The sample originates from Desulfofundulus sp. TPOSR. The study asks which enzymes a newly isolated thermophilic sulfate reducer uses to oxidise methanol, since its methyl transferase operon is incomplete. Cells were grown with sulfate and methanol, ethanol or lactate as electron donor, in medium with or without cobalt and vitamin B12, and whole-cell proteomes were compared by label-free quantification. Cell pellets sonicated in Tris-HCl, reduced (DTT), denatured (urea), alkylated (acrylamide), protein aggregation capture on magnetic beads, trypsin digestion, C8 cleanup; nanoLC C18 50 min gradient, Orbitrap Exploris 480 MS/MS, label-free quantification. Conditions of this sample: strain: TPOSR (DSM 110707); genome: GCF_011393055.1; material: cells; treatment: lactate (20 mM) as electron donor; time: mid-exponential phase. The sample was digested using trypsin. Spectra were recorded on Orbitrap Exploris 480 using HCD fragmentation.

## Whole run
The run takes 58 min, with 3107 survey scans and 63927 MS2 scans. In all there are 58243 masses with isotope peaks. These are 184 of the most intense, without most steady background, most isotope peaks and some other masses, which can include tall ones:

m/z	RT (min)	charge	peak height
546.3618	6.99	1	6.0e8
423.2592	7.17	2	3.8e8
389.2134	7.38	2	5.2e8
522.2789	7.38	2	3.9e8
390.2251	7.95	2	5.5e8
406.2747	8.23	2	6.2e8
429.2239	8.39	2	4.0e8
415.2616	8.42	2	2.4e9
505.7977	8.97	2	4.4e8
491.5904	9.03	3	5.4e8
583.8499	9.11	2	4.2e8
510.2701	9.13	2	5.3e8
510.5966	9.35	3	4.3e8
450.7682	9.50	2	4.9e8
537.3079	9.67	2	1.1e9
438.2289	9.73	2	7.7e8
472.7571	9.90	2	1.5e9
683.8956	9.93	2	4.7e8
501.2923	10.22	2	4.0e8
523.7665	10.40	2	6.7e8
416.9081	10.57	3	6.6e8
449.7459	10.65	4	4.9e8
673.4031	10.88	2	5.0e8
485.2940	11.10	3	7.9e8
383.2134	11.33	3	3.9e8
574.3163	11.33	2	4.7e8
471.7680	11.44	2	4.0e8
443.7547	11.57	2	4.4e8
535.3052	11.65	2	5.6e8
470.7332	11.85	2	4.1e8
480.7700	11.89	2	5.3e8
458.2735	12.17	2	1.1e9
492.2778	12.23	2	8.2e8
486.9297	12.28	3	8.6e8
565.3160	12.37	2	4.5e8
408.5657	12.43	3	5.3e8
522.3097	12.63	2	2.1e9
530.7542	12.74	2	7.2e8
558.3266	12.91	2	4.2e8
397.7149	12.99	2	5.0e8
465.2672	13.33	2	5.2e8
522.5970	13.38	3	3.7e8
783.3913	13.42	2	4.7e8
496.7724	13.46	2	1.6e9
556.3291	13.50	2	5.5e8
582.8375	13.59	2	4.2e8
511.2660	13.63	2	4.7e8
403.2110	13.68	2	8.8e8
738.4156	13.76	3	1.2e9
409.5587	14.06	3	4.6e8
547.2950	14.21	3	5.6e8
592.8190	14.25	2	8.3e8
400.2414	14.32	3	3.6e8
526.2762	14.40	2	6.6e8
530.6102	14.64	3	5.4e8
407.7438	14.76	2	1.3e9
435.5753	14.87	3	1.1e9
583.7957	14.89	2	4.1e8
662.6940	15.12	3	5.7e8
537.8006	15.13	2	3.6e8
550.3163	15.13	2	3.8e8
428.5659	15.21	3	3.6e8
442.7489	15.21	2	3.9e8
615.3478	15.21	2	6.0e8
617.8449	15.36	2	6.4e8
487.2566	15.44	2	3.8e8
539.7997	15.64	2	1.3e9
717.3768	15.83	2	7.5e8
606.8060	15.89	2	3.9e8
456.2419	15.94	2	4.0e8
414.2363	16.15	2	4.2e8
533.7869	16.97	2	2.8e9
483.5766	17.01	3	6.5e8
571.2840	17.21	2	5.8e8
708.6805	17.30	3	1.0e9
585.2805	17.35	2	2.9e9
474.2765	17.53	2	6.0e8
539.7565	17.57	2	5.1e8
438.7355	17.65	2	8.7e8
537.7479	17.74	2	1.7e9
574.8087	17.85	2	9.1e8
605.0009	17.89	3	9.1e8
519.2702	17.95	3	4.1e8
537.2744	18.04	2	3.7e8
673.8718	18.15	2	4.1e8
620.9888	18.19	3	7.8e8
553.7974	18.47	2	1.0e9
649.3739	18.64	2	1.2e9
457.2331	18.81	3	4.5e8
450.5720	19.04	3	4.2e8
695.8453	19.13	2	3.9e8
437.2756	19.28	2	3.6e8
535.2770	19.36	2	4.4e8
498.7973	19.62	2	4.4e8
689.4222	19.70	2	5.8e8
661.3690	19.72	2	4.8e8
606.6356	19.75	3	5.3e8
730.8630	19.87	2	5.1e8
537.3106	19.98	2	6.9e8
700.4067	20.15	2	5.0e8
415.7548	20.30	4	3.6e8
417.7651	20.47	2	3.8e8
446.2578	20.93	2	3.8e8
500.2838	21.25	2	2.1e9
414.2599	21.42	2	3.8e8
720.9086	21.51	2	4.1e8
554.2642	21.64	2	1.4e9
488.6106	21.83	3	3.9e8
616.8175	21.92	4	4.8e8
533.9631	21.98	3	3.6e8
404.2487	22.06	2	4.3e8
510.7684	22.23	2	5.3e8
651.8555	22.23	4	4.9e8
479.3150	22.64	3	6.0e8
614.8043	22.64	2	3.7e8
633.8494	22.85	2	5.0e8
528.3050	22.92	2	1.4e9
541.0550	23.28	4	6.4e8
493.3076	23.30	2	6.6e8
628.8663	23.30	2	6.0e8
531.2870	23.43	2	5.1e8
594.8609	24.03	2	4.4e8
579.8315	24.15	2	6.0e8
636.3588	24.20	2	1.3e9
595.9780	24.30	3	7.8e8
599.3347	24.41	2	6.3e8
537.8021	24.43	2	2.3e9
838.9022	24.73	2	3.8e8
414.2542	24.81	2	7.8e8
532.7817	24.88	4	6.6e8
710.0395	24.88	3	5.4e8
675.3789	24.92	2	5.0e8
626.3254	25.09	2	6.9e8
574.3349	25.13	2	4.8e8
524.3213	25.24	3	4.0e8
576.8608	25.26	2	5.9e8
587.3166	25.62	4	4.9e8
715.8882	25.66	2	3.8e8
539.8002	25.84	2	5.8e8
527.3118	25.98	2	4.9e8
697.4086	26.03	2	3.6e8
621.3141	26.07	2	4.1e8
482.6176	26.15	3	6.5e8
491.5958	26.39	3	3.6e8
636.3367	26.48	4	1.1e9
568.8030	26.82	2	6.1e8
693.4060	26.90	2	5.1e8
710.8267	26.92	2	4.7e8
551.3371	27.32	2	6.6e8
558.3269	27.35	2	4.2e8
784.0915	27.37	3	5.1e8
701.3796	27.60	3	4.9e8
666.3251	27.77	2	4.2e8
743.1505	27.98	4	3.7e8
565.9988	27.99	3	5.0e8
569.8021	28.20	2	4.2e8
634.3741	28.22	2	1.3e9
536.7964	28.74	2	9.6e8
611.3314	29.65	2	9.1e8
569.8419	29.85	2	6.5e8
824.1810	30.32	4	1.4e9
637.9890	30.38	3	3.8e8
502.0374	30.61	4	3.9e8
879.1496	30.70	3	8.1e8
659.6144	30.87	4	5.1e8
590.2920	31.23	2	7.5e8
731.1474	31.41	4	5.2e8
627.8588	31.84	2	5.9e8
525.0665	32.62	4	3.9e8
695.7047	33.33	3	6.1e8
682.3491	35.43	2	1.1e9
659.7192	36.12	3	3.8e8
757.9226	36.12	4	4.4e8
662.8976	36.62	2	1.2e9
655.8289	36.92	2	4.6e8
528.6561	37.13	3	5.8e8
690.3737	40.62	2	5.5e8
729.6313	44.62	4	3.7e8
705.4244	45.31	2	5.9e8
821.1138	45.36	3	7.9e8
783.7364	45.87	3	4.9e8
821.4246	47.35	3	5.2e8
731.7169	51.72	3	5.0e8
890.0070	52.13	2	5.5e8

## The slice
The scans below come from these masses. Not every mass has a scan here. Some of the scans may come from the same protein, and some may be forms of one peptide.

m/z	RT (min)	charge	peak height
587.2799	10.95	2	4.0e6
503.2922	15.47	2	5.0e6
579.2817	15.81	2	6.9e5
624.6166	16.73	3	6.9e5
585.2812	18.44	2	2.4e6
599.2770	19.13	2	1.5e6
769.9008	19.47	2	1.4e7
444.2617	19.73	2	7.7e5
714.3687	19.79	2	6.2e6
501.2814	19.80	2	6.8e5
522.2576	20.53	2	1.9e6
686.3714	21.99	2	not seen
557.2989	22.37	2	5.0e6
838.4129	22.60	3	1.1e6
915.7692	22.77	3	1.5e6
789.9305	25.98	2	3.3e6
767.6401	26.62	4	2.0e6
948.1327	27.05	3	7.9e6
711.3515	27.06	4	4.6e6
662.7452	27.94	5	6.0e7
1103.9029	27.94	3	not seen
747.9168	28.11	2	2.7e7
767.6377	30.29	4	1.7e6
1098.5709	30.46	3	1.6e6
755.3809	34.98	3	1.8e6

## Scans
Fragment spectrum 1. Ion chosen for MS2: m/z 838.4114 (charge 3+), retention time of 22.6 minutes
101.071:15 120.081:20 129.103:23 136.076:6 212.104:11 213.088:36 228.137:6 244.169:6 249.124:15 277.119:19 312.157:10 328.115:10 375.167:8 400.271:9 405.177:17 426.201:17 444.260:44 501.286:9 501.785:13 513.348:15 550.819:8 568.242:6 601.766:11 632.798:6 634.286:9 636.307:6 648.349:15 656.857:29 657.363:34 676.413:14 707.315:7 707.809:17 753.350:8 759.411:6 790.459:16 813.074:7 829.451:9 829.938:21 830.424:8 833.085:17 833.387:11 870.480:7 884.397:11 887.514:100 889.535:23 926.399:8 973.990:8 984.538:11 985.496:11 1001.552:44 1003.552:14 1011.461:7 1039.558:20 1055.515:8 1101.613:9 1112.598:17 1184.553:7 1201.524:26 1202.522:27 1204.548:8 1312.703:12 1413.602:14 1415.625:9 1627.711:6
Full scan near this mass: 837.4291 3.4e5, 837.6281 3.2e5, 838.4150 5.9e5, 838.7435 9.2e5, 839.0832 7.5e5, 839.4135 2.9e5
Fragment ions: 887.514 y7; 444.260 y7^2+; 1001.552 y8; 213.088 internal DP; 657.363 y11^2+ isotope; 656.857 y11^2+; 1202.522 b10 isotope; 1201.524 b10; 129.103 y1-H2O; 120.081 imm F; 277.119 b2; 426.201 internal PDVN; 405.177 b3; 790.459 y6; 101.071 imm Q; 648.349 y11-NH3^2+; 249.124 a2; 513.348 y4; 1413.602 b12; 676.413 y5; 1312.703 y11; 984.538 y8-NH3; 884.397 b7; 212.104 internal NP; 328.115 internal DPD; 312.157 internal PDV; 501.286 y8^2+; 400.271 y3; 375.167 internal PNY; 753.350 b6; 550.819 y9^2+; 870.480 y7-NH3; 707.315 b12^2+; 136.076 imm Y; 568.242 b4; 244.169 y2
Peptide candidates:
  FEQYKGMTTDPDVNPNYIRPK (0.99)

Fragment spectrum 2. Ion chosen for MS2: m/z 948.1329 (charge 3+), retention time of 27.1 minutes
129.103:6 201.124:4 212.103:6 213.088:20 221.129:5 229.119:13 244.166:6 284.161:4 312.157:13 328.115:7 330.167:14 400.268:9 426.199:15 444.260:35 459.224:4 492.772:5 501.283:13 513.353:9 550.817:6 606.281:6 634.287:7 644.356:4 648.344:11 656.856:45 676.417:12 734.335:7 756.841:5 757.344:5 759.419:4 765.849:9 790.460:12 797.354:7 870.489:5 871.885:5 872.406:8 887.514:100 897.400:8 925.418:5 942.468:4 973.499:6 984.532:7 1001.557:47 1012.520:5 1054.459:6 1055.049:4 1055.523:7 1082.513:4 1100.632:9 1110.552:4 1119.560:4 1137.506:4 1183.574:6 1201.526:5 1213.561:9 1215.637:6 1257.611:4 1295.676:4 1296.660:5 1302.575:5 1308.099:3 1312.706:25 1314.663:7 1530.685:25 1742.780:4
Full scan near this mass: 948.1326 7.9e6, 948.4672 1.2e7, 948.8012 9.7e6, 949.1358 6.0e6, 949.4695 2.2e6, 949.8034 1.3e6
Against scan 1, this peptide measures about 329.16 Da heavier. The peaks in common include that scan's y6, y7, y7^2+, y8, y8^2+, y9^2+, y11 and y11^2+. Moved by the same mass: scan 1's b2 to 606.281 (b5 here), b3 to 734.335 (b6 here), b4 to 897.400 (b7 here), b6 to 1082.513 (b9 here), b7 to 1213.561 (b10 here).
Fragment ions: 887.514 y7; 1001.557 y8; 656.856 y11^2+; 444.260 y7^2+; 1530.685 b13; 1312.706 y11; 213.088 internal DP; 426.199 internal PDVN; 330.167 b3; 312.157 b3-H2O; 501.283 y8^2+; 229.119 b2; 790.460 y6; 676.417 y5; 648.344 y11-NH3^2+; 1100.632 y9; 1213.561 b10; 513.353 y4; 400.268 y3; 765.849 b13^2+; 897.400 b7; 984.532 y8-NH3; 734.335 b6; 328.115 internal DPD; 129.103 y1-H2O; 550.817 y9^2+; 973.499 y17^2+; 212.103 internal NP; 244.166 y2; 606.281 b5; 1183.574 y20^2+; 870.489 y7-NH3; 492.772 y8-NH3^2+; 871.885 b15^2+; 757.344 b13-H2O^2+ isotope; 756.841 b13-H2O^2+; 201.124 a2; 1295.676 y11-NH3; 459.224 b4-H2O; 1082.513 b9; 1742.780 b15; 1110.552 y19-NH3^2+; 644.356 internal PNYIR
Peptide candidates:
  LDTFEQYKGMTTDPDVNPNYIRPK (0.99)

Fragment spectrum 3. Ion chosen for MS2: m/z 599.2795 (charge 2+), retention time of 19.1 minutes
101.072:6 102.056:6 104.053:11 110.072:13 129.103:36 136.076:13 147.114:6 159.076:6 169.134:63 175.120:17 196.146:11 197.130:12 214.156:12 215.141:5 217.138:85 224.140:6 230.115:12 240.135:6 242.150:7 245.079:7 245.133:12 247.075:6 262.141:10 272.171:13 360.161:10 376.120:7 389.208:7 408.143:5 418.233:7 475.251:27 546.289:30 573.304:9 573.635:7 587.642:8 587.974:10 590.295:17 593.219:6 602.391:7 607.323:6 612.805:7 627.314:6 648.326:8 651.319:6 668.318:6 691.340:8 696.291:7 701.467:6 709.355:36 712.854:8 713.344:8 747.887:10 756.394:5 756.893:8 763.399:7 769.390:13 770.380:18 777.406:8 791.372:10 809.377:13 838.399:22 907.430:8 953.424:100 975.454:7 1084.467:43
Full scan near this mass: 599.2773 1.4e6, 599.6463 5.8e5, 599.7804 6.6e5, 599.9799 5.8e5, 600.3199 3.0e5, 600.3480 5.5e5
Fragment ions: 953.424 y9; 217.138 a2; 1084.467 y10; 129.103 y1-H2O; 709.355 y7; 546.289 y6; 475.251 y5; 838.399 y8; 136.076 imm Y; 245.133 b2; 104.053 imm M; 360.161 b3; 262.141 y2; 691.340 y7-H2O; 376.120 internal MDE; 245.079 internal DE; 418.233 y4; 102.056 imm E; 247.075 internal MD; 147.114 y1; 408.143 internal DEY
Peptide candidates:
  IMDEYAGGVS(+27.99)K (0.90)

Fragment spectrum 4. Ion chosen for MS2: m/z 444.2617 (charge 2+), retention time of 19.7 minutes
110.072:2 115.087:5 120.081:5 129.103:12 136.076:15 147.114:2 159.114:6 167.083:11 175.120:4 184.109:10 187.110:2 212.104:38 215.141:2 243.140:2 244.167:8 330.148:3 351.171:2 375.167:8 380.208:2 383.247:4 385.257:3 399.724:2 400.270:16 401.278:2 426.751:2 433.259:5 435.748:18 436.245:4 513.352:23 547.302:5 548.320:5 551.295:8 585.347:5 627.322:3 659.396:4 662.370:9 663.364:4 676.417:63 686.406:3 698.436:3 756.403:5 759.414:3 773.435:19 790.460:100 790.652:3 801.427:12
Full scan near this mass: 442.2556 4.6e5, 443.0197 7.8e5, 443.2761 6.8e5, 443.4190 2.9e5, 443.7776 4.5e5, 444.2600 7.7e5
Compared with scan 1, this peptide measures about 1625.70 Da lighter. Shared peaks include that scan's y2, y3, y4, y5 and y6.
Fragment ions: 790.460 y6; 676.417 y5; 212.104 b2; 513.352 y4; 773.435 y6-NH3; 435.748 precursor-NH3^2+; 400.270 y3; 136.076 imm Y; 129.103 y1-H2O; 184.109 a2; 244.167 y2; 375.167 b3; 547.302 internal NYIR; 433.259 internal YIR; 659.396 y5-NH3; 627.322 b5-NH3; 147.114 y1
Peptide candidates:
  PNYIRPK (0.99)

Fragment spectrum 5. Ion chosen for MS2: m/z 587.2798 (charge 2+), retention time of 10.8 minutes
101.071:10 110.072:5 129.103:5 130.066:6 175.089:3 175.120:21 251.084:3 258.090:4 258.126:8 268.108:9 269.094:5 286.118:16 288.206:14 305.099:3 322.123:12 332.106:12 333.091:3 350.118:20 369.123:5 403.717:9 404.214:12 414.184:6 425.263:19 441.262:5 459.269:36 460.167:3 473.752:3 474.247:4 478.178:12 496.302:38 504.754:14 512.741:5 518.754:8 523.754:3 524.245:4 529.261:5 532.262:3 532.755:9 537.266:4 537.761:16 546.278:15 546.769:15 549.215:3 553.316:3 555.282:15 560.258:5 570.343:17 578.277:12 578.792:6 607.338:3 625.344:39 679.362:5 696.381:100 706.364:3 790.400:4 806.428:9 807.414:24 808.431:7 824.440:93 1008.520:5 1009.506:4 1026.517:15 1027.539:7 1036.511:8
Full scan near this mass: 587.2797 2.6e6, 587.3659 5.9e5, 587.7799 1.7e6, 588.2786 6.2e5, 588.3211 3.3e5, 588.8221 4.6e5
Fragment ions: 696.381 y6; 824.440 y7; 625.344 y5; 496.302 y4; 807.414 y7-NH3; 175.120 y1; 350.118 b2; 425.263 y3; 286.118 b2-CH4SO; 555.282 precursor-CH4SO^2+; 1026.517 y8; 504.754 y8-H2O^2+; 288.206 y2; 322.123 a2; 332.106 b2-H2O; 404.214 y7-NH3^2+; 478.178 b3; 578.277 precursor-H2O^2+; 101.071 imm Q; 806.428 y7-H2O; 403.717 y7-H2O^2+; 110.072 imm H; 549.215 b4; 460.167 b3-H2O; 607.338 y5-H2O
Peptide candidates:
  M(+15.99)W(+15.99)QAEAHIR (0.90)

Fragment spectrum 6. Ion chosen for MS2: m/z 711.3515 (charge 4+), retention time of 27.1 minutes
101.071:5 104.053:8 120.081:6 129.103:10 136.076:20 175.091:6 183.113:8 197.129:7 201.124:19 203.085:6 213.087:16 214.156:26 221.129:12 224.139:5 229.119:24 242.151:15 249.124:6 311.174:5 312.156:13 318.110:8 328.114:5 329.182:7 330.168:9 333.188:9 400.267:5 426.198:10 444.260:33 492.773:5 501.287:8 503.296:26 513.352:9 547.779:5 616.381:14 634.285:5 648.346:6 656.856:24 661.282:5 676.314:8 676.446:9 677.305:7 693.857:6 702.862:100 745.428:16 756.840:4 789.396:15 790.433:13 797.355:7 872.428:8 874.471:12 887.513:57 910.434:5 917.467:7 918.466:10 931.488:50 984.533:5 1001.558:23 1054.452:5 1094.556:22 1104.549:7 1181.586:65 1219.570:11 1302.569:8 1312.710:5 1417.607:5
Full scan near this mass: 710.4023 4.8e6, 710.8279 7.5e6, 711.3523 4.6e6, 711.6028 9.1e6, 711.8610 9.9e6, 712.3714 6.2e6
The same neutral mass as scan 2, in a different charge state and at about the same time. Shared peaks include scan 2's y3, y4, y7, y7^2+, y8, y8^2+, y11 and y11^2+.
Fragment ions: 887.513 y7; 444.260 y7^2+; 656.856 y11^2+; 229.119 b2; 1001.558 y8; 136.076 imm Y; 201.124 a2; 789.396 y20^3+; 312.156 b3-H2O; 426.198 internal PDVN; 129.103 y1-H2O; 330.168 b3; 513.352 y4; 501.287 y8^2+; 104.053 imm M; 872.428 y15-NH3^2+; 120.081 imm F; 648.346 y11-NH3^2+; 1312.710 y11; 328.114 internal DPD; 101.071 imm Q; 492.773 y8-NH3^2+; 984.533 y8-NH3; 311.174 internal VNP; 400.267 y3; 910.434 y23^3+; 756.840 b13-H2O^2+
Peptide candidates:
  LDTFEQYKGMTTDPDVNPNYIRPK (0.90)

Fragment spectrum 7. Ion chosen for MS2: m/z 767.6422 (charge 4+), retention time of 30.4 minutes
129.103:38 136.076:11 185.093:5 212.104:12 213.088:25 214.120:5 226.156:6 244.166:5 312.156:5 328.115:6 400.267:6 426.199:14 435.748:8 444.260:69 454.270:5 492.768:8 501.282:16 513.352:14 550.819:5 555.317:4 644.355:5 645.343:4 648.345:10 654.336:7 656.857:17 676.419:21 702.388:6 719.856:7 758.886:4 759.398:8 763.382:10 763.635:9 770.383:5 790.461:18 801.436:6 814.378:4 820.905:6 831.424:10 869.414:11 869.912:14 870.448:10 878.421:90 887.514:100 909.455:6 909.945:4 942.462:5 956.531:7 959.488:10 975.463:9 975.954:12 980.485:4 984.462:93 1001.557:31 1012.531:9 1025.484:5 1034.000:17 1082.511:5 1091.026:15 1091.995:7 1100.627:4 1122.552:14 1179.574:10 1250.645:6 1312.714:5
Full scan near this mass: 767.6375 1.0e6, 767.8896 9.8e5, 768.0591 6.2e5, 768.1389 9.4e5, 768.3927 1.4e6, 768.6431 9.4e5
Compared with scan 6, the neutral mass is about 225.16 Da heavier. The peaks in common include scan 6's y3, y4, y7, y7^2+, y8, y8^2+, y11 and y11^2+. Moved by the same mass: scan 6's b2 to 454.270 (b4 here), b3 to 555.317 (b5 here).
Fragment ions: 887.514 y7; 984.462 b17^2+; 878.421 b15^2+; 444.260 y7^2+; 129.103 y1-H2O; 1001.557 y8; 213.088 internal DP; 676.419 y5; 790.461 y6; 1034.000 b18^2+; 656.857 y11^2+; 501.282 y8^2+; 1091.026 b19^2+; 513.352 y4; 1122.552 b9; 869.912 b15-NH3^2+; 426.199 internal PDVN; 975.954 b17-NH3^2+; 212.104 internal NP; 869.414 b15-H2O^2+; 136.076 imm Y; 831.424 b7; 959.488 b8; 763.382 precursor-NH3^4+; 648.345 y11-NH3^2+; 763.635 precursor-NH3^4+ isotope; 975.463 b17-H2O^2+; 492.768 y8-NH3^2+; 435.748 y7-NH3^2+; 719.856 b12^2+; 654.336 b11^2+; 820.905 b14^2+; 400.267 y3; 909.455 y16^2+; 1250.645 b10; 702.388 b6; 226.156 b2; 328.115 internal DPD; 550.819 y9^2+; 1312.714 y11; 454.270 b4; 312.156 internal PDV; 942.462 b8-NH3; 644.355 internal PNYIR; 770.383 b13^2+; 1082.511 b19-NH3^2+; 1025.484 b18-NH3^2+; 214.120 internal VN; 185.093 internal DP-CO; 244.166 y2; 555.317 b5; 980.485 y25^3+; 1100.627 y9
Peptide candidates:
  KPLDTFEQYKGMTTDPDVNPNYIRPK (0.99)

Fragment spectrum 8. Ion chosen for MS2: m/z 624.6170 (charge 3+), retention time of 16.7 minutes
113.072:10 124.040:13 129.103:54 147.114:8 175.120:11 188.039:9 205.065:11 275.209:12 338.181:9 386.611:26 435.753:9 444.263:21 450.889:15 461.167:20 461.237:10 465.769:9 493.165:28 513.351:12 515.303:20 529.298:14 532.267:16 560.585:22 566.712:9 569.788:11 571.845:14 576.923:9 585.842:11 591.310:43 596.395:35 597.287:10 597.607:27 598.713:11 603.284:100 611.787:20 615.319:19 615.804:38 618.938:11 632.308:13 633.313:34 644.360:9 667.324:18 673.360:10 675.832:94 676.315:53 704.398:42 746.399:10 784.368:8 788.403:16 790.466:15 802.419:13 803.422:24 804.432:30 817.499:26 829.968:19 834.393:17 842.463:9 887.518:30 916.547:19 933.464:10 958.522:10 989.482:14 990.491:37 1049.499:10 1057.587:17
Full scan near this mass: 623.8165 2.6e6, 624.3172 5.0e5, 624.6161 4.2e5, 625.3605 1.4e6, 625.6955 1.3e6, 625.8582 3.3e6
Fragment ions: 603.284 precursor-CH4SO^3+; 675.832 y11^2+; 129.103 y1-H2O; 887.518 y7; 444.263 y7^2+; 667.324 y11-NH3^2+; 834.393 y14^2+; 790.466 y6; 513.351 y4; 205.065 b2; 618.938 precursor-NH3^3+; 435.753 y7-NH3^2+; 147.114 y1
Peptide candidates:
  GM(+15.99)TTDPDVNPNYIRPK and a calcium ion in place of two protons (+37.947 Da), position not fixed by the fragments (0.40)

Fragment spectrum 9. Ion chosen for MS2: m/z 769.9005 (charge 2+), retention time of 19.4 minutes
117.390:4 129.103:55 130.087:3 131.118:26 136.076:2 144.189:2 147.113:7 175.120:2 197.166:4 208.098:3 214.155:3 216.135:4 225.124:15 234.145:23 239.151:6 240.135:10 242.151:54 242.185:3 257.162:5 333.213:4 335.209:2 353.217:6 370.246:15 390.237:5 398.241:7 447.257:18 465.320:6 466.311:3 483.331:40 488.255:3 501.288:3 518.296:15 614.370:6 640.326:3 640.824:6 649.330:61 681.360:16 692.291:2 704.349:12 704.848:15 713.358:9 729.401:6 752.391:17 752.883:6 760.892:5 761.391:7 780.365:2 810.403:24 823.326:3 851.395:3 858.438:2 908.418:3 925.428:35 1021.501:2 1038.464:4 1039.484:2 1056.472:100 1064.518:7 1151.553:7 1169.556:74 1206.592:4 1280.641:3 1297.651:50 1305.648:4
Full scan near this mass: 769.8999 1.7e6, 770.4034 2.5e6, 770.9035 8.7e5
Fragment ions: 1056.472 y10; 1169.556 y11; 649.330 y12^2+; 129.103 y1-H2O; 242.151 b2; 1297.651 y12; 483.331 b4; 925.428 y9; 810.403 y8; 234.145 y2; 447.257 y5; 681.360 y7; 225.124 b2-NH3; 518.296 y6; 704.848 y13-NH3^2+; 370.246 b3; 704.349 y13-H2O^2+; 713.358 y13^2+; 761.391 precursor-NH3^2+; 1151.553 y11-H2O; 147.113 y1; 614.370 b5; 465.320 b4-H2O; 729.401 b6; 353.217 b3-NH3; 390.237 y4; 760.892 precursor-H2O^2+; 257.162 internal QK; 333.213 y3; 1038.464 y10-H2O; 216.135 y2-H2O; 1305.648 b12; 1206.592 b11; 214.155 a2; 488.255 internal KIMD; 130.087 y1-NH3; 501.288 internal QKIM; 640.326 y12-H2O^2+; 858.438 b7; 136.076 imm Y; 1021.501 b8
Peptide candidates:
  LQKIMDEYAGGVSK (0.99)

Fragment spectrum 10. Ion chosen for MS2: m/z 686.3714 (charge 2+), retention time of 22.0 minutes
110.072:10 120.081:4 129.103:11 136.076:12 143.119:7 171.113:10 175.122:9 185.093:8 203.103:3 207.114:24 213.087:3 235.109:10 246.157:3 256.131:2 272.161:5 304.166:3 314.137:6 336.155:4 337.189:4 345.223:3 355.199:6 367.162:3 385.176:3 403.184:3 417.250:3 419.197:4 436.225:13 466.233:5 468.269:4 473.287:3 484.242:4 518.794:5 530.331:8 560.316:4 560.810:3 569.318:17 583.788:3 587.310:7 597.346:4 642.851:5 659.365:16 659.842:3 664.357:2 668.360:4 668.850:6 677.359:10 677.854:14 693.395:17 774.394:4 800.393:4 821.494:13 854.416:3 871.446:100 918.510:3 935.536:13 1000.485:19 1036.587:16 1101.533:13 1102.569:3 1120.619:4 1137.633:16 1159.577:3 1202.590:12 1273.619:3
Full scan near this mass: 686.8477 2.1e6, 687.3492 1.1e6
Fragment ions: 207.114 a2; 693.395 y5; 569.318 y9^2+; 1036.587 y8; 1137.633 y9; 677.854 precursor-NH3^2+; 935.536 y7; 821.494 y6; 136.076 imm Y; 677.359 precursor-H2O^2+; 235.109 b2; 175.122 y1; 530.331 y4; 185.093 internal TT-H2O; 642.851 y10^2+; 518.794 y8^2+; 419.197 b4-H2O; 560.316 y9-H2O^2+; 120.081 imm F; 336.155 b3; 468.269 y7^2+; 1120.619 y9-NH3; 417.250 y3; 203.103 internal TT; 304.166 y2; 918.510 y7-NH3; 560.810 y9-NH3^2+
Peptide candidates:
  SFTTNKYLLER (0.99)

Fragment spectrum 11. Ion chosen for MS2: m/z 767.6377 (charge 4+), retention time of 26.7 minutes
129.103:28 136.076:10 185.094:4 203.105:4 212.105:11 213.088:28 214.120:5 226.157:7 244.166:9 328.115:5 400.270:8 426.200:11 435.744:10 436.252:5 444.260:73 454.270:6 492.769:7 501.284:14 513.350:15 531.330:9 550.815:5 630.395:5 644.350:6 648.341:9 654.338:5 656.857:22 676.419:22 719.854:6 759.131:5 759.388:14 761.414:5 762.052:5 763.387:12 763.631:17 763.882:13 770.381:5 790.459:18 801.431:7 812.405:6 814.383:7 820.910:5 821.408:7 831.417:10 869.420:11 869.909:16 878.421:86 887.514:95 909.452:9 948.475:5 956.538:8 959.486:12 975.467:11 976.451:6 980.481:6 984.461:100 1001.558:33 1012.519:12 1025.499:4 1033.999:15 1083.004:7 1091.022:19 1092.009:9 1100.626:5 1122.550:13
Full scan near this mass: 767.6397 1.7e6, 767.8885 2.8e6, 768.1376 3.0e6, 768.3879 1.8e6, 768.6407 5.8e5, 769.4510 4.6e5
The same precursor as scan 7, but 4 min earlier. The peaks in common include that scan's y7^2+, y8, y8^2+, y9, y9^2+, y11^2+, y16^2+ and y25^3+.
Fragment ions: 984.461 b17^2+; 887.514 y7; 878.421 b15^2+; 444.260 y7^2+; 1001.558 y8; 213.088 internal DP; 129.103 y1-H2O; 656.857 y11^2+; 676.419 y5; 1091.022 b19^2+; 790.459 y6; 763.631 precursor-NH3^4+ isotope; 869.909 b15-NH3^2+; 1033.999 b18^2+; 513.350 y4; 501.284 y8^2+; 1122.550 b9; 763.882 precursor-NH3^4+ 2nd isotope; 763.387 precursor-NH3^4+; 959.486 b8; 426.200 internal PDVN; 869.420 b15-H2O^2+; 212.105 internal NP; 975.467 b17-H2O^2+; 435.744 y7-NH3^2+; 136.076 imm Y; 831.417 b7; 909.452 y16^2+; 244.166 y2; 648.341 y11-NH3^2+; 400.270 y3; 492.769 y8-NH3^2+; 821.408 b14^2+ isotope; 226.157 b2; 980.481 y25^3+; 454.270 b4; 644.350 internal PNYIR; 812.405 b14-NH3^2+; 719.854 b12^2+; 214.120 internal VN; 550.815 y9^2+; 436.252 b4-H2O; 654.338 b11^2+; 770.381 b13^2+; 820.910 b14^2+; 1100.626 y9; 328.115 internal DPD; 203.105 internal TT; 185.094 internal DP-CO
Peptide candidates:
  KPLDTFEQYKGMTTDPDVNPNYIRPK (0.99)

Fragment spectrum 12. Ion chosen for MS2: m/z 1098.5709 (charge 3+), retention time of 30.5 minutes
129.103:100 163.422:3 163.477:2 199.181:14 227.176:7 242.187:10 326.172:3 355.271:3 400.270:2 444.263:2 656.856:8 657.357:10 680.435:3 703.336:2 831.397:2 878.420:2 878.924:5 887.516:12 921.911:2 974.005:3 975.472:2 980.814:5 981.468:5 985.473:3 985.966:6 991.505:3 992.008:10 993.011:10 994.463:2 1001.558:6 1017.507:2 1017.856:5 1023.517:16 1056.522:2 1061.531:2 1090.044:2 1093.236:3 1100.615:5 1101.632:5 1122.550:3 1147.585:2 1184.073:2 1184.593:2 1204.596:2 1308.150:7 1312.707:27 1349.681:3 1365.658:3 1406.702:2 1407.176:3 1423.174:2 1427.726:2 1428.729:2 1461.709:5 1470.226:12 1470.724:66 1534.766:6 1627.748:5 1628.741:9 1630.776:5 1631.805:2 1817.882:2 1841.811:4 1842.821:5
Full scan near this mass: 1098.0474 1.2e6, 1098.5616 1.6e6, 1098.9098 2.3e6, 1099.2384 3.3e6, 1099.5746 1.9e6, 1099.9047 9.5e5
Fragment ions: -
Peptide candidates: no confident match

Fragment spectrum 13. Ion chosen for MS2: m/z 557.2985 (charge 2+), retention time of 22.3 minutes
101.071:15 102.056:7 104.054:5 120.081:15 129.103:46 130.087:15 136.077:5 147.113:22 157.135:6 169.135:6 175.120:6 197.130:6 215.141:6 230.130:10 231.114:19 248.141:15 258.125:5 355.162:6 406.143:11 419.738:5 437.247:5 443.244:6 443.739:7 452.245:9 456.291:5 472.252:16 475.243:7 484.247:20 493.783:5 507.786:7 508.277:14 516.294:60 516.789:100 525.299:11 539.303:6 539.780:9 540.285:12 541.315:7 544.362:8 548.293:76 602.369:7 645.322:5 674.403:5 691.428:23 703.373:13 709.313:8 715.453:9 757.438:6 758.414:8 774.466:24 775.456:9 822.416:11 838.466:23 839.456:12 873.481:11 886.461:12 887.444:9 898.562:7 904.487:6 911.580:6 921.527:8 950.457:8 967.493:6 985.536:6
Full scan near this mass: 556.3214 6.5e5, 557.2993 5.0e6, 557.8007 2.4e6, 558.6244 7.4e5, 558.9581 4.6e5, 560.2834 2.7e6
Fragment ions: 548.293 precursor-H2O^2+; 129.103 y1-H2O; 774.466 y6-CH4SO; 838.466 y6; 691.428 y5; 147.113 y1; 484.247 b7^2+; 248.141 a2; 101.071 a1; 130.087 y1-NH3; 120.081 imm F; 406.143 b3-NH3; 525.299 precursor-CH4SO^2+; 709.313 b5-NH3; 950.457 b7-NH3; 544.362 y4; 475.243 b7-H2O^2+; 967.493 b7; 985.536 y7; 355.162 b5-NH3^2+; 674.403 y5-NH3; 104.054 imm M; 258.125 b2-H2O; 419.738 y6^2+
Peptide candidates:
  QFM(+15.99)FRLQK (0.99)

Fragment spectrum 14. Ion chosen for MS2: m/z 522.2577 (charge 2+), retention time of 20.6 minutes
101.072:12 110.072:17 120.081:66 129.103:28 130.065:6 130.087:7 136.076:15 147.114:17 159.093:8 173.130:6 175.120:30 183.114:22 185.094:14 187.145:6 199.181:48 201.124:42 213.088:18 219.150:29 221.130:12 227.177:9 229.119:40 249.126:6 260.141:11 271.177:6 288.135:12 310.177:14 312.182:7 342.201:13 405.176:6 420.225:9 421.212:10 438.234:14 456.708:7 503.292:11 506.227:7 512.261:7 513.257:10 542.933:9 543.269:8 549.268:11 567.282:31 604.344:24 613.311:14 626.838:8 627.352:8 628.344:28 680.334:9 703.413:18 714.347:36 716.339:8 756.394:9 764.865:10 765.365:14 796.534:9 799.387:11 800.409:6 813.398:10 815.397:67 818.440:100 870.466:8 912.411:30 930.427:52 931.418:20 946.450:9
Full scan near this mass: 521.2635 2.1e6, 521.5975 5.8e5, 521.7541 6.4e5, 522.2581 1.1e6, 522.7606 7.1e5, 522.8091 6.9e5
Fragment ions: 815.397 y6; 120.081 imm F; 930.427 y7; 201.124 a2; 229.119 b2; 714.347 y5; 567.282 y4; 912.411 y7-H2O; 129.103 y1-H2O; 147.114 y1; 136.076 imm Y; 310.177 y2; 438.234 y3; 221.130 internal TF-CO; 101.072 imm Q; 549.268 y4-H2O; 421.212 y3-NH3; 513.257 precursor-H2O^2+; 420.225 y3-H2O; 130.087 y1-NH3; 506.227 internal TFEQ; 456.708 y7-H2O^2+; 405.176 internal FEQ; 249.126 internal TF
Peptide candidates:
  LDTFEQYK (0.99)

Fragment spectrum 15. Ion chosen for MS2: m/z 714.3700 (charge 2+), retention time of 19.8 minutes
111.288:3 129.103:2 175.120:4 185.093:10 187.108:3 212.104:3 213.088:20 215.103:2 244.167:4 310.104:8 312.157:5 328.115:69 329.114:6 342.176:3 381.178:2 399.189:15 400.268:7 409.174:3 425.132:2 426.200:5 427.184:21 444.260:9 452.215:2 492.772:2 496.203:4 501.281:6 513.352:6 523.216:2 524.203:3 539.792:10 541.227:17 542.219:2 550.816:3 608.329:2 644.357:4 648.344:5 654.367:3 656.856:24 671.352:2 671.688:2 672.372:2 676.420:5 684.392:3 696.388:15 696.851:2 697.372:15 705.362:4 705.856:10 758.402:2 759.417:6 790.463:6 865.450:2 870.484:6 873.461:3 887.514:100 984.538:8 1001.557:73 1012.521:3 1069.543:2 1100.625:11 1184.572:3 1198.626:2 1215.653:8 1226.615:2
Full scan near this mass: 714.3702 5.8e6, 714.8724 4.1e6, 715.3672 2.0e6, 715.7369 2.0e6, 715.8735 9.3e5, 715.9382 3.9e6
Against scan 4, this peptide measures about 540.22 Da heavier. Recurring here: scan 4's y2, y3, y4, y5 and y6.
Fragment ions: 887.514 y7; 1001.557 y8; 328.115 b3; 656.856 y11^2+; 427.184 b4; 213.088 b2; 541.227 b5; 399.189 a4; 1100.625 y9; 185.093 a2; 705.856 precursor-NH3^2+; 444.260 y7^2+; 984.538 y8-NH3; 1215.653 y10; 310.104 b3-H2O; 400.268 y3; 513.352 y4; 870.484 y7-NH3; 501.281 y8^2+; 790.463 y6; 312.157 internal PDV; 426.200 internal PDVN; 648.344 y11-NH3^2+; 676.420 y5; 244.167 y2; 644.357 internal PNYIR; 705.362 precursor-H2O^2+; 550.816 y9^2+; 524.203 b5-NH3; 1184.572 b10; 409.174 b4-H2O; 187.108 internal DV-CO; 212.104 internal NP; 215.103 internal DV; 129.103 y1-H2O; 492.772 y8-NH3^2+; 1198.626 y10-NH3; 523.216 b5-H2O; 608.329 y10^2+
Peptide candidates:
  DPDVNPNYIRPK (0.99)

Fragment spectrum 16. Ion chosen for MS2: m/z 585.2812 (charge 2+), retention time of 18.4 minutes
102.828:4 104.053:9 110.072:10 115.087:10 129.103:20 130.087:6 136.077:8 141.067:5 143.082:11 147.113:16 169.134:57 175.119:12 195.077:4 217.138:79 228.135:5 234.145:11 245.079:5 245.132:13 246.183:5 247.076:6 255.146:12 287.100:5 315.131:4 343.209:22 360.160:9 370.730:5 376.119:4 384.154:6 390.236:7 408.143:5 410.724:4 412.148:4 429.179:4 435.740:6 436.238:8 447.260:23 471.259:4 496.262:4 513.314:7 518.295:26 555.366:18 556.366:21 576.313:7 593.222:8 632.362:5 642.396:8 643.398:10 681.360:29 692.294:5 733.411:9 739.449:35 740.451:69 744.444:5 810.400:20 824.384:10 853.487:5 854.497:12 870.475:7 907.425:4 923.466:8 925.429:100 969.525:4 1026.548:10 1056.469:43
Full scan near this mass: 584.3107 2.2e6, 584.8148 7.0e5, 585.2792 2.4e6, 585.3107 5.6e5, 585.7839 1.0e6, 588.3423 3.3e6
Relative to scan 3, this peptide measures about 28.00 Da lighter. The peaks in common include that scan's b2, b3 and y1. Moved by the same mass: that scan's y2 to 234.145, y4 to 390.236, y5 to 447.260, y6 to 518.295, y7 to 681.360.
Fragment ions: 925.429 y9; 217.138 a2; 1056.469 y10; 681.360 y7; 518.295 y6; 447.260 y5; 810.400 y8; 129.103 y1-H2O; 147.113 y1; 245.132 b2; 234.145 y2; 104.053 imm M; 360.160 b3; 136.077 imm Y; 390.236 y4; 130.087 y1-NH3; 247.076 internal MD; 408.143 internal DEY; 245.079 internal DE; 907.425 y9-H2O; 376.119 internal MDE
Peptide candidates:
  IMDEYAGGVSK (0.99)

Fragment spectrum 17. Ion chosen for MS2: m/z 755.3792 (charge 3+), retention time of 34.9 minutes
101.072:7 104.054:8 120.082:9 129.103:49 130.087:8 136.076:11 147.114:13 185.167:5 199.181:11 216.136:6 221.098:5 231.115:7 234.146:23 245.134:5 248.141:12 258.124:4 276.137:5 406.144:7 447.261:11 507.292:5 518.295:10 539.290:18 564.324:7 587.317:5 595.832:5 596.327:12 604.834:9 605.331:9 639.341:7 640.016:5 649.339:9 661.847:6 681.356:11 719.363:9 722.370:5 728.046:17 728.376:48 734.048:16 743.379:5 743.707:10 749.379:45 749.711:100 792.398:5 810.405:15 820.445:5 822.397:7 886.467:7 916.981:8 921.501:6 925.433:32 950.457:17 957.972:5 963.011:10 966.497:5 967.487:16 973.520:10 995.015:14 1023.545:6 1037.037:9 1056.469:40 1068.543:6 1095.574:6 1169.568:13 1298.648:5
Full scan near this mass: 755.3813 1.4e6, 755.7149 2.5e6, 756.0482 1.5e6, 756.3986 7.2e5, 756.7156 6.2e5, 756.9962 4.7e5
Relative to scan 13, the neutral mass is about 1150.53 Da heavier. Shared peaks include that scan's b7 and y1. Shifted by that mass, divided by the ion's charge: scan 13's y6^2+ to 995.015 (y17^2+ here).
Fragment ions: 749.711 precursor-NH3^3+; 129.103 y1-H2O; 749.379 precursor-H2O^3+; 1056.469 y10; 925.433 y9; 234.146 y2; 539.290 b8-H2O^2+; 950.457 b7-NH3; 967.487 b7; 734.048 precursor-CH4SO^3+; 810.405 y8; 995.015 y17^2+; 1169.568 y11; 147.114 y1; 596.327 b9-NH3^2+; 248.141 a2; 681.356 y7; 447.261 y5; 136.076 imm Y; 518.295 y6; 963.011 y17-CH4SO^2+; 719.363 b11-NH3^2+; 605.331 b9^2+ isotope; 604.834 b9^2+; 649.339 y12^2+; 120.082 imm F; 104.054 imm M; 130.087 y1-NH3; 406.144 b3-NH3; 101.072 a1; 822.397 b6-NH3; 661.847 b10-NH3^2+; 216.136 y2-H2O; 921.501 y16^2+; 1068.543 y18^2+; 1095.574 b8; 957.972 b16-NH3^2+; 276.137 b2; 792.398 b12^2+; 245.134 internal IM; 595.832 b9-H2O^2+; 258.124 b2-H2O
Peptide candidates:
  QFM(+15.99)FRLQKIMDEYAGGVSK (0.99)

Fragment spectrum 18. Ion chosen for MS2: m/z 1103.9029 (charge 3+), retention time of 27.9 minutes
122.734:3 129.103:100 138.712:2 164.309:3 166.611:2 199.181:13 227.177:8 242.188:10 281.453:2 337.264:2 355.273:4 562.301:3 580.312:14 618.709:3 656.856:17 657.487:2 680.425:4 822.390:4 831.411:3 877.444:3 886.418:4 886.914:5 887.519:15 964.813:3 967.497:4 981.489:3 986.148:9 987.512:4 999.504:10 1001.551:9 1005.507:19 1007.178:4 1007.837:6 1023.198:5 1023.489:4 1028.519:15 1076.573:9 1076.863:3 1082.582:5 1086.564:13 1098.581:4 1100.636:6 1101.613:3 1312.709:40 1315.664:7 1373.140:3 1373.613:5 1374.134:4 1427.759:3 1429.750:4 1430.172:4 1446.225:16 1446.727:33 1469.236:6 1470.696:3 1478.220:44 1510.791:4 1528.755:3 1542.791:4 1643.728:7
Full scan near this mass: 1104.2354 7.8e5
Fragment ions: -
Peptide candidates: none found

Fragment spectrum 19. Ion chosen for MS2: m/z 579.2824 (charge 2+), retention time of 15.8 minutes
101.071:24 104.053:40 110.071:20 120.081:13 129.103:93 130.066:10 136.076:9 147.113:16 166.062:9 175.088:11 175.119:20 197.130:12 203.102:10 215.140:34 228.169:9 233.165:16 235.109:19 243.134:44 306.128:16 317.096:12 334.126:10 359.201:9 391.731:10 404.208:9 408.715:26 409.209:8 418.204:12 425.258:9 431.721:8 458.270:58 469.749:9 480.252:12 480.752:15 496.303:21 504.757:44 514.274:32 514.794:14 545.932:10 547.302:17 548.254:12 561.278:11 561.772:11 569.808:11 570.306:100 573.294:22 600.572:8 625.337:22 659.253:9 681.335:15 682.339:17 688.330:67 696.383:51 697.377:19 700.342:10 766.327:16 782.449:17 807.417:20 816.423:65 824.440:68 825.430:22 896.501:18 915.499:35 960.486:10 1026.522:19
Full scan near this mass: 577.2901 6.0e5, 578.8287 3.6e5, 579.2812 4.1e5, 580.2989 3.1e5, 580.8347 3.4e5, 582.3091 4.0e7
Compared with scan 5, the neutral mass is about 15.99 Da lighter. Recurring here: scan 5's y1, y3, y4, y5, y6 and y7. Shifted by that mass: that scan's b2 to 334.126.
Fragment ions: 824.440 y7; 696.383 y6; 104.053 imm M; 101.071 imm Q; 625.337 y5; 496.303 y4; 110.071 imm H; 807.417 y7-NH3; 175.119 y1; 306.128 a2; 334.126 b2; 425.258 y3; 404.208 y7-NH3^2+
Peptide candidates:
  M(+15.99)WQAEAHIR (0.98)

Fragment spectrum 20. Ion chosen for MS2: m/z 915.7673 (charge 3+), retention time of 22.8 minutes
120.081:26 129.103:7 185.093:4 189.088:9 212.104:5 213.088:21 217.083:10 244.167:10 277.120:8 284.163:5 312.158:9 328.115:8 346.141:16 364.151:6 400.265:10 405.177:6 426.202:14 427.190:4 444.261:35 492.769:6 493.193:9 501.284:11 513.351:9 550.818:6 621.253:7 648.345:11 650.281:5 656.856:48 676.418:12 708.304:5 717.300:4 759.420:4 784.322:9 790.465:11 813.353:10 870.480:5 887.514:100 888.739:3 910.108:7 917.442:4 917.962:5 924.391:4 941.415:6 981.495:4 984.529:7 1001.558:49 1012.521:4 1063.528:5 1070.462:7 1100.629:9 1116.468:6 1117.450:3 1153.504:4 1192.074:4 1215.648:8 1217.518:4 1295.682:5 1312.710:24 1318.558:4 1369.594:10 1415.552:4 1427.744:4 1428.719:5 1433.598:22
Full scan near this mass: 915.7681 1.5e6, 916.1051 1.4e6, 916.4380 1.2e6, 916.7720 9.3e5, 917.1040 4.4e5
Compared with scan 2, the neutral mass is about 97.10 Da lighter. Shared peaks include that scan's y7, y7^2+, y8, y8^2+, y9, y9^2+, y11 and y11^2+. Shifted by that mass, divided by the ion's charge: that scan's b10 to 1116.468 (b9 here), b13 to 1433.598 (b12 here), b13^2+ to 717.300 (b12^2+ here).
Fragment ions: 887.514 y7; 1001.558 y8; 656.856 y11^2+; 444.261 y7^2+; 120.081 imm F; 1312.710 y11; 1433.598 b12; 213.088 internal DP; 346.141 b3-H2O; 426.202 internal PDVN; 676.418 y5; 648.345 y11-NH3^2+; 501.284 y8^2+; 790.465 y6; 217.083 b2; 1369.594 b12-CH4SO; 244.167 y2; 400.265 y3; 312.158 internal PDV; 513.351 y4; 1100.629 y9; 493.193 b4; 189.088 a2; 784.322 b6; 277.120 internal FE; 1215.648 y10; 328.115 internal DPD; 621.253 b5; 984.529 y8-NH3; 129.103 y1-H2O; 910.108 precursor-NH3^3+; 1116.468 b9; 405.177 internal FEQ; 364.151 b3; 550.818 y9^2+; 492.769 y8-NH3^2+; 870.480 y7-NH3; 1295.682 y11-NH3; 212.104 internal NP; 708.304 b12-H2O^2+; 1318.558 b11; 1217.518 b10; 717.300 b12^2+; 981.495 y17^2+; 917.442 y16^2+; 185.093 internal DP-CO; 1427.744 y12
Peptide candidates:
  DTFEQYKGM(+15.99)TTDPDVNPNYIRPK (0.99)

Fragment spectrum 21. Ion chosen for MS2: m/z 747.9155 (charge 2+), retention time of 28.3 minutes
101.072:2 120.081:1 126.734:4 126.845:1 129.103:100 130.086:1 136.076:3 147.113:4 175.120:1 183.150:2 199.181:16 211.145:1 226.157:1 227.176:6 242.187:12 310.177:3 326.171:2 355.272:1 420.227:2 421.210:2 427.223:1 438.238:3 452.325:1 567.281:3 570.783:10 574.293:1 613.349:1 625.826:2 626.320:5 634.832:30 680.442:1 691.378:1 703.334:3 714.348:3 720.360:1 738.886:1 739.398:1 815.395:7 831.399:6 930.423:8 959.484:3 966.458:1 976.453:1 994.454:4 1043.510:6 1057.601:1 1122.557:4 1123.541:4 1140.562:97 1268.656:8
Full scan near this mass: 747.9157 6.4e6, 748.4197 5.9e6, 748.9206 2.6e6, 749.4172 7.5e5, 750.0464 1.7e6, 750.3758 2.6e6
Fragment ions: -
Peptide candidates: none found

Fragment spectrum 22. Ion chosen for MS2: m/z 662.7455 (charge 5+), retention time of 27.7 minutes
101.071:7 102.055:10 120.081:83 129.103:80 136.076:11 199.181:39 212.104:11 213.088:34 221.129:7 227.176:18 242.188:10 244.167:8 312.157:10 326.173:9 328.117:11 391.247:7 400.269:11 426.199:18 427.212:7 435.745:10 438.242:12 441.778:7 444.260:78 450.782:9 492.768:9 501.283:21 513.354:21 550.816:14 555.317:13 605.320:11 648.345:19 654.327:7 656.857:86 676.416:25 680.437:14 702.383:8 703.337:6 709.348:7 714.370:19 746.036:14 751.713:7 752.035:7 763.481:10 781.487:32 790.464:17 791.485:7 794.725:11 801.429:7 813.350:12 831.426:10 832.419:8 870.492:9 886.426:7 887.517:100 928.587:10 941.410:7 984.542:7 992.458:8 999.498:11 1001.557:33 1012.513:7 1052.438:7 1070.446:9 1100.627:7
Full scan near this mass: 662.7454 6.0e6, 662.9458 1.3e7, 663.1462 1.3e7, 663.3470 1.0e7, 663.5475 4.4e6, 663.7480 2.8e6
Relative to scan 20, the neutral mass is about 564.41 Da heavier. Shared peaks include that scan's y6, y7, y7^2+, y8, y8^2+, y9, y9^2+ and y11^2+. Shifted by that mass, divided by the ion's charge: scan 20's b2 to 781.487 (b7 here), b12^2+ to 999.498 (b17^2+ here).
Fragment ions: 887.517 y7; 656.857 y11^2+; 120.081 imm F; 129.103 y1-H2O; 444.260 y7^2+; 213.088 internal DP; 1001.557 y8; 781.487 b7; 676.416 y5; 513.354 y4; 501.283 y8^2+; 648.345 y11-NH3^2+; 714.370 y12^2+; 426.199 internal PDVN; 790.464 y6; 680.437 b6; 550.816 y9^2+; 438.242 y11^3+; 400.269 y3; 136.076 imm Y; 328.117 internal DPD; 212.104 internal NP; 999.498 b17^2+; 794.725 y20^3+; 312.157 internal PDV; 102.055 imm E; 763.481 b7-H2O; 435.745 y7-NH3^2+; 242.188 internal LK; 870.492 y7-NH3; 492.768 y8-NH3^2+; 244.167 y2; 832.419 b14-NH3^2+; 391.247 b7^2+; 984.542 y8-NH3; 751.713 y19^3+; 101.071 imm Q; 1100.627 y9
Peptide candidates:
  VLKPLD(+14.02)TFEQYKGM(+15.99)TTDPDVNPNYIRPK (0.60)
  VLK(+14.02)PLDTFEQYKGM(+15.99)TTDPDVNPNYIRPK (0.15)
Positional isomers that this scan does not fully resolve.

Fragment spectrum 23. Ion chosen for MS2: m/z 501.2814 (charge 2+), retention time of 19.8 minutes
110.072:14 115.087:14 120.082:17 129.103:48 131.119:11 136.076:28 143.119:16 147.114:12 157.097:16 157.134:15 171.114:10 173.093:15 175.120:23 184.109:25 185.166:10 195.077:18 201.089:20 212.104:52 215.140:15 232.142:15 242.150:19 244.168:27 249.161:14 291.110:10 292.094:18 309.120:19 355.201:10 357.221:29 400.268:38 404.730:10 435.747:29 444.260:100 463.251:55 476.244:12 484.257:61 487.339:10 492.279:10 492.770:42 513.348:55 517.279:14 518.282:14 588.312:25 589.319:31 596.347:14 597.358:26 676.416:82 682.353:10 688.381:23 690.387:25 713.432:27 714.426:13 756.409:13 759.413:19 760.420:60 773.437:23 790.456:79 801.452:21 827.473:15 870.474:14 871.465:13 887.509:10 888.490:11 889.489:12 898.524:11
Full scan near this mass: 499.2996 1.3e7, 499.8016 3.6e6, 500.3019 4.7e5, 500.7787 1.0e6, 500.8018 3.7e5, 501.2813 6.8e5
Relative to scan 4, the neutral mass is about 114.04 Da heavier. Recurring here: that scan's y1, y2, y3, y4, y5 and y6.
Fragment ions: 444.260 y7^2+; 676.416 y5; 790.456 y6; 513.348 y4; 212.104 b2; 129.103 y1-H2O; 492.770 precursor-NH3^2+; 400.268 y3; 435.747 y7-NH3^2+; 136.076 imm Y; 244.168 y2; 184.109 a2; 773.437 y6-NH3; 309.120 b3-NH3; 195.077 b2-NH3; 147.114 y1; 492.279 precursor-H2O^2+; 887.509 y7
Peptide candidates:
  NPNYIRPK (0.99)

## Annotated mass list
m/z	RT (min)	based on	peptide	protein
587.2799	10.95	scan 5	M(+15.99)W(+15.99)QAEAHIR	Adenylylsulfate reductase subunit A (A0A1M6L506)
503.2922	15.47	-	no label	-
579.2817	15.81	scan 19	M(+15.99)WQAEAHIR	Adenylylsulfate reductase subunit A (A0A1M6L506)
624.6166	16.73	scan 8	GM(+15.99)TTDPDVNPNYIRPK, carrying a calcium ion in place of two protons (+37.947 Da) at an undetermined site (only a guess)	Adenylylsulfate reductase subunit A (A0A1M6L506), if the peptide is right
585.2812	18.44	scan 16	IMDEYAGGVSK	Adenylylsulfate reductase subunit A (A0A1M6L506)
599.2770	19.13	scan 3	IMDEYAGGVS(+27.99)K	Adenylylsulfate reductase subunit A (A0A1M6L506)
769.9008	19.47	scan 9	LQKIMDEYAGGVSK	Adenylylsulfate reductase subunit A (A0A1M6L506)
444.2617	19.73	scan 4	PNYIRPK	Adenylylsulfate reductase subunit A (A0A1M6L506)
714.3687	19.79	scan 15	DPDVNPNYIRPK	Adenylylsulfate reductase subunit A (A0A1M6L506)
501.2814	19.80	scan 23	NPNYIRPK	Adenylylsulfate reductase subunit A (A0A1M6L506)
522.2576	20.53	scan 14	LDTFEQYK	Adenylylsulfate reductase subunit A (A0A1M6L506)
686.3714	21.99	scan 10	SFTTNKYLLER	Adenylylsulfate reductase subunit A (A0A1M6L506)
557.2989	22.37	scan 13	QFM(+15.99)FRLQK	Adenylylsulfate reductase subunit A (A0A1M6L506)
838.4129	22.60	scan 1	FEQYKGMTTDPDVNPNYIRPK	Adenylylsulfate reductase subunit A (A0A1M6L506)
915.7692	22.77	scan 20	DTFEQYKGM(+15.99)TTDPDVNPNYIRPK	Adenylylsulfate reductase subunit A (A0A1M6L506)
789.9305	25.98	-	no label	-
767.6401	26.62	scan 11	KPLDTFEQYKGMTTDPDVNPNYIRPK	Adenylylsulfate reductase subunit A (A0A1M6L506)
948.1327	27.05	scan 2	LDTFEQYKGMTTDPDVNPNYIRPK	Adenylylsulfate reductase subunit A (A0A1M6L506)
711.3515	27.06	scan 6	LDTFEQYKGMTTDPDVNPNYIRPK	Adenylylsulfate reductase subunit A (A0A1M6L506)
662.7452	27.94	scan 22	VLKPLD(+14.02)TFEQYKGM(+15.99)TTDPDVNPNYIRPK (uncertain)	Adenylylsulfate reductase subunit A (A0A1M6L506), if the peptide is right
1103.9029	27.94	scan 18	no label	-
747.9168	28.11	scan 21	no label	-
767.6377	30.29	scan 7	KPLDTFEQYKGMTTDPDVNPNYIRPK	Adenylylsulfate reductase subunit A (A0A1M6L506)
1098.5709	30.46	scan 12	no label	-
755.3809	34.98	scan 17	QFM(+15.99)FRLQKIMDEYAGGVSK	Adenylylsulfate reductase subunit A (A0A1M6L506)

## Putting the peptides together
- Scans 1, 2, 3, 4, 5, 6, 7, 9, 10, 11, 13, 14, 15, 16, 17, 19, 20 and 23: 14 peptides of Adenylylsulfate reductase subunit A (SAMN02745219_03058, A0A1M6L506, Desulfofundulus thermosubterraneus). These scans cover residues 477-532 and 565-573 of its 627 residues. Scans 8 and 22 may belong here too.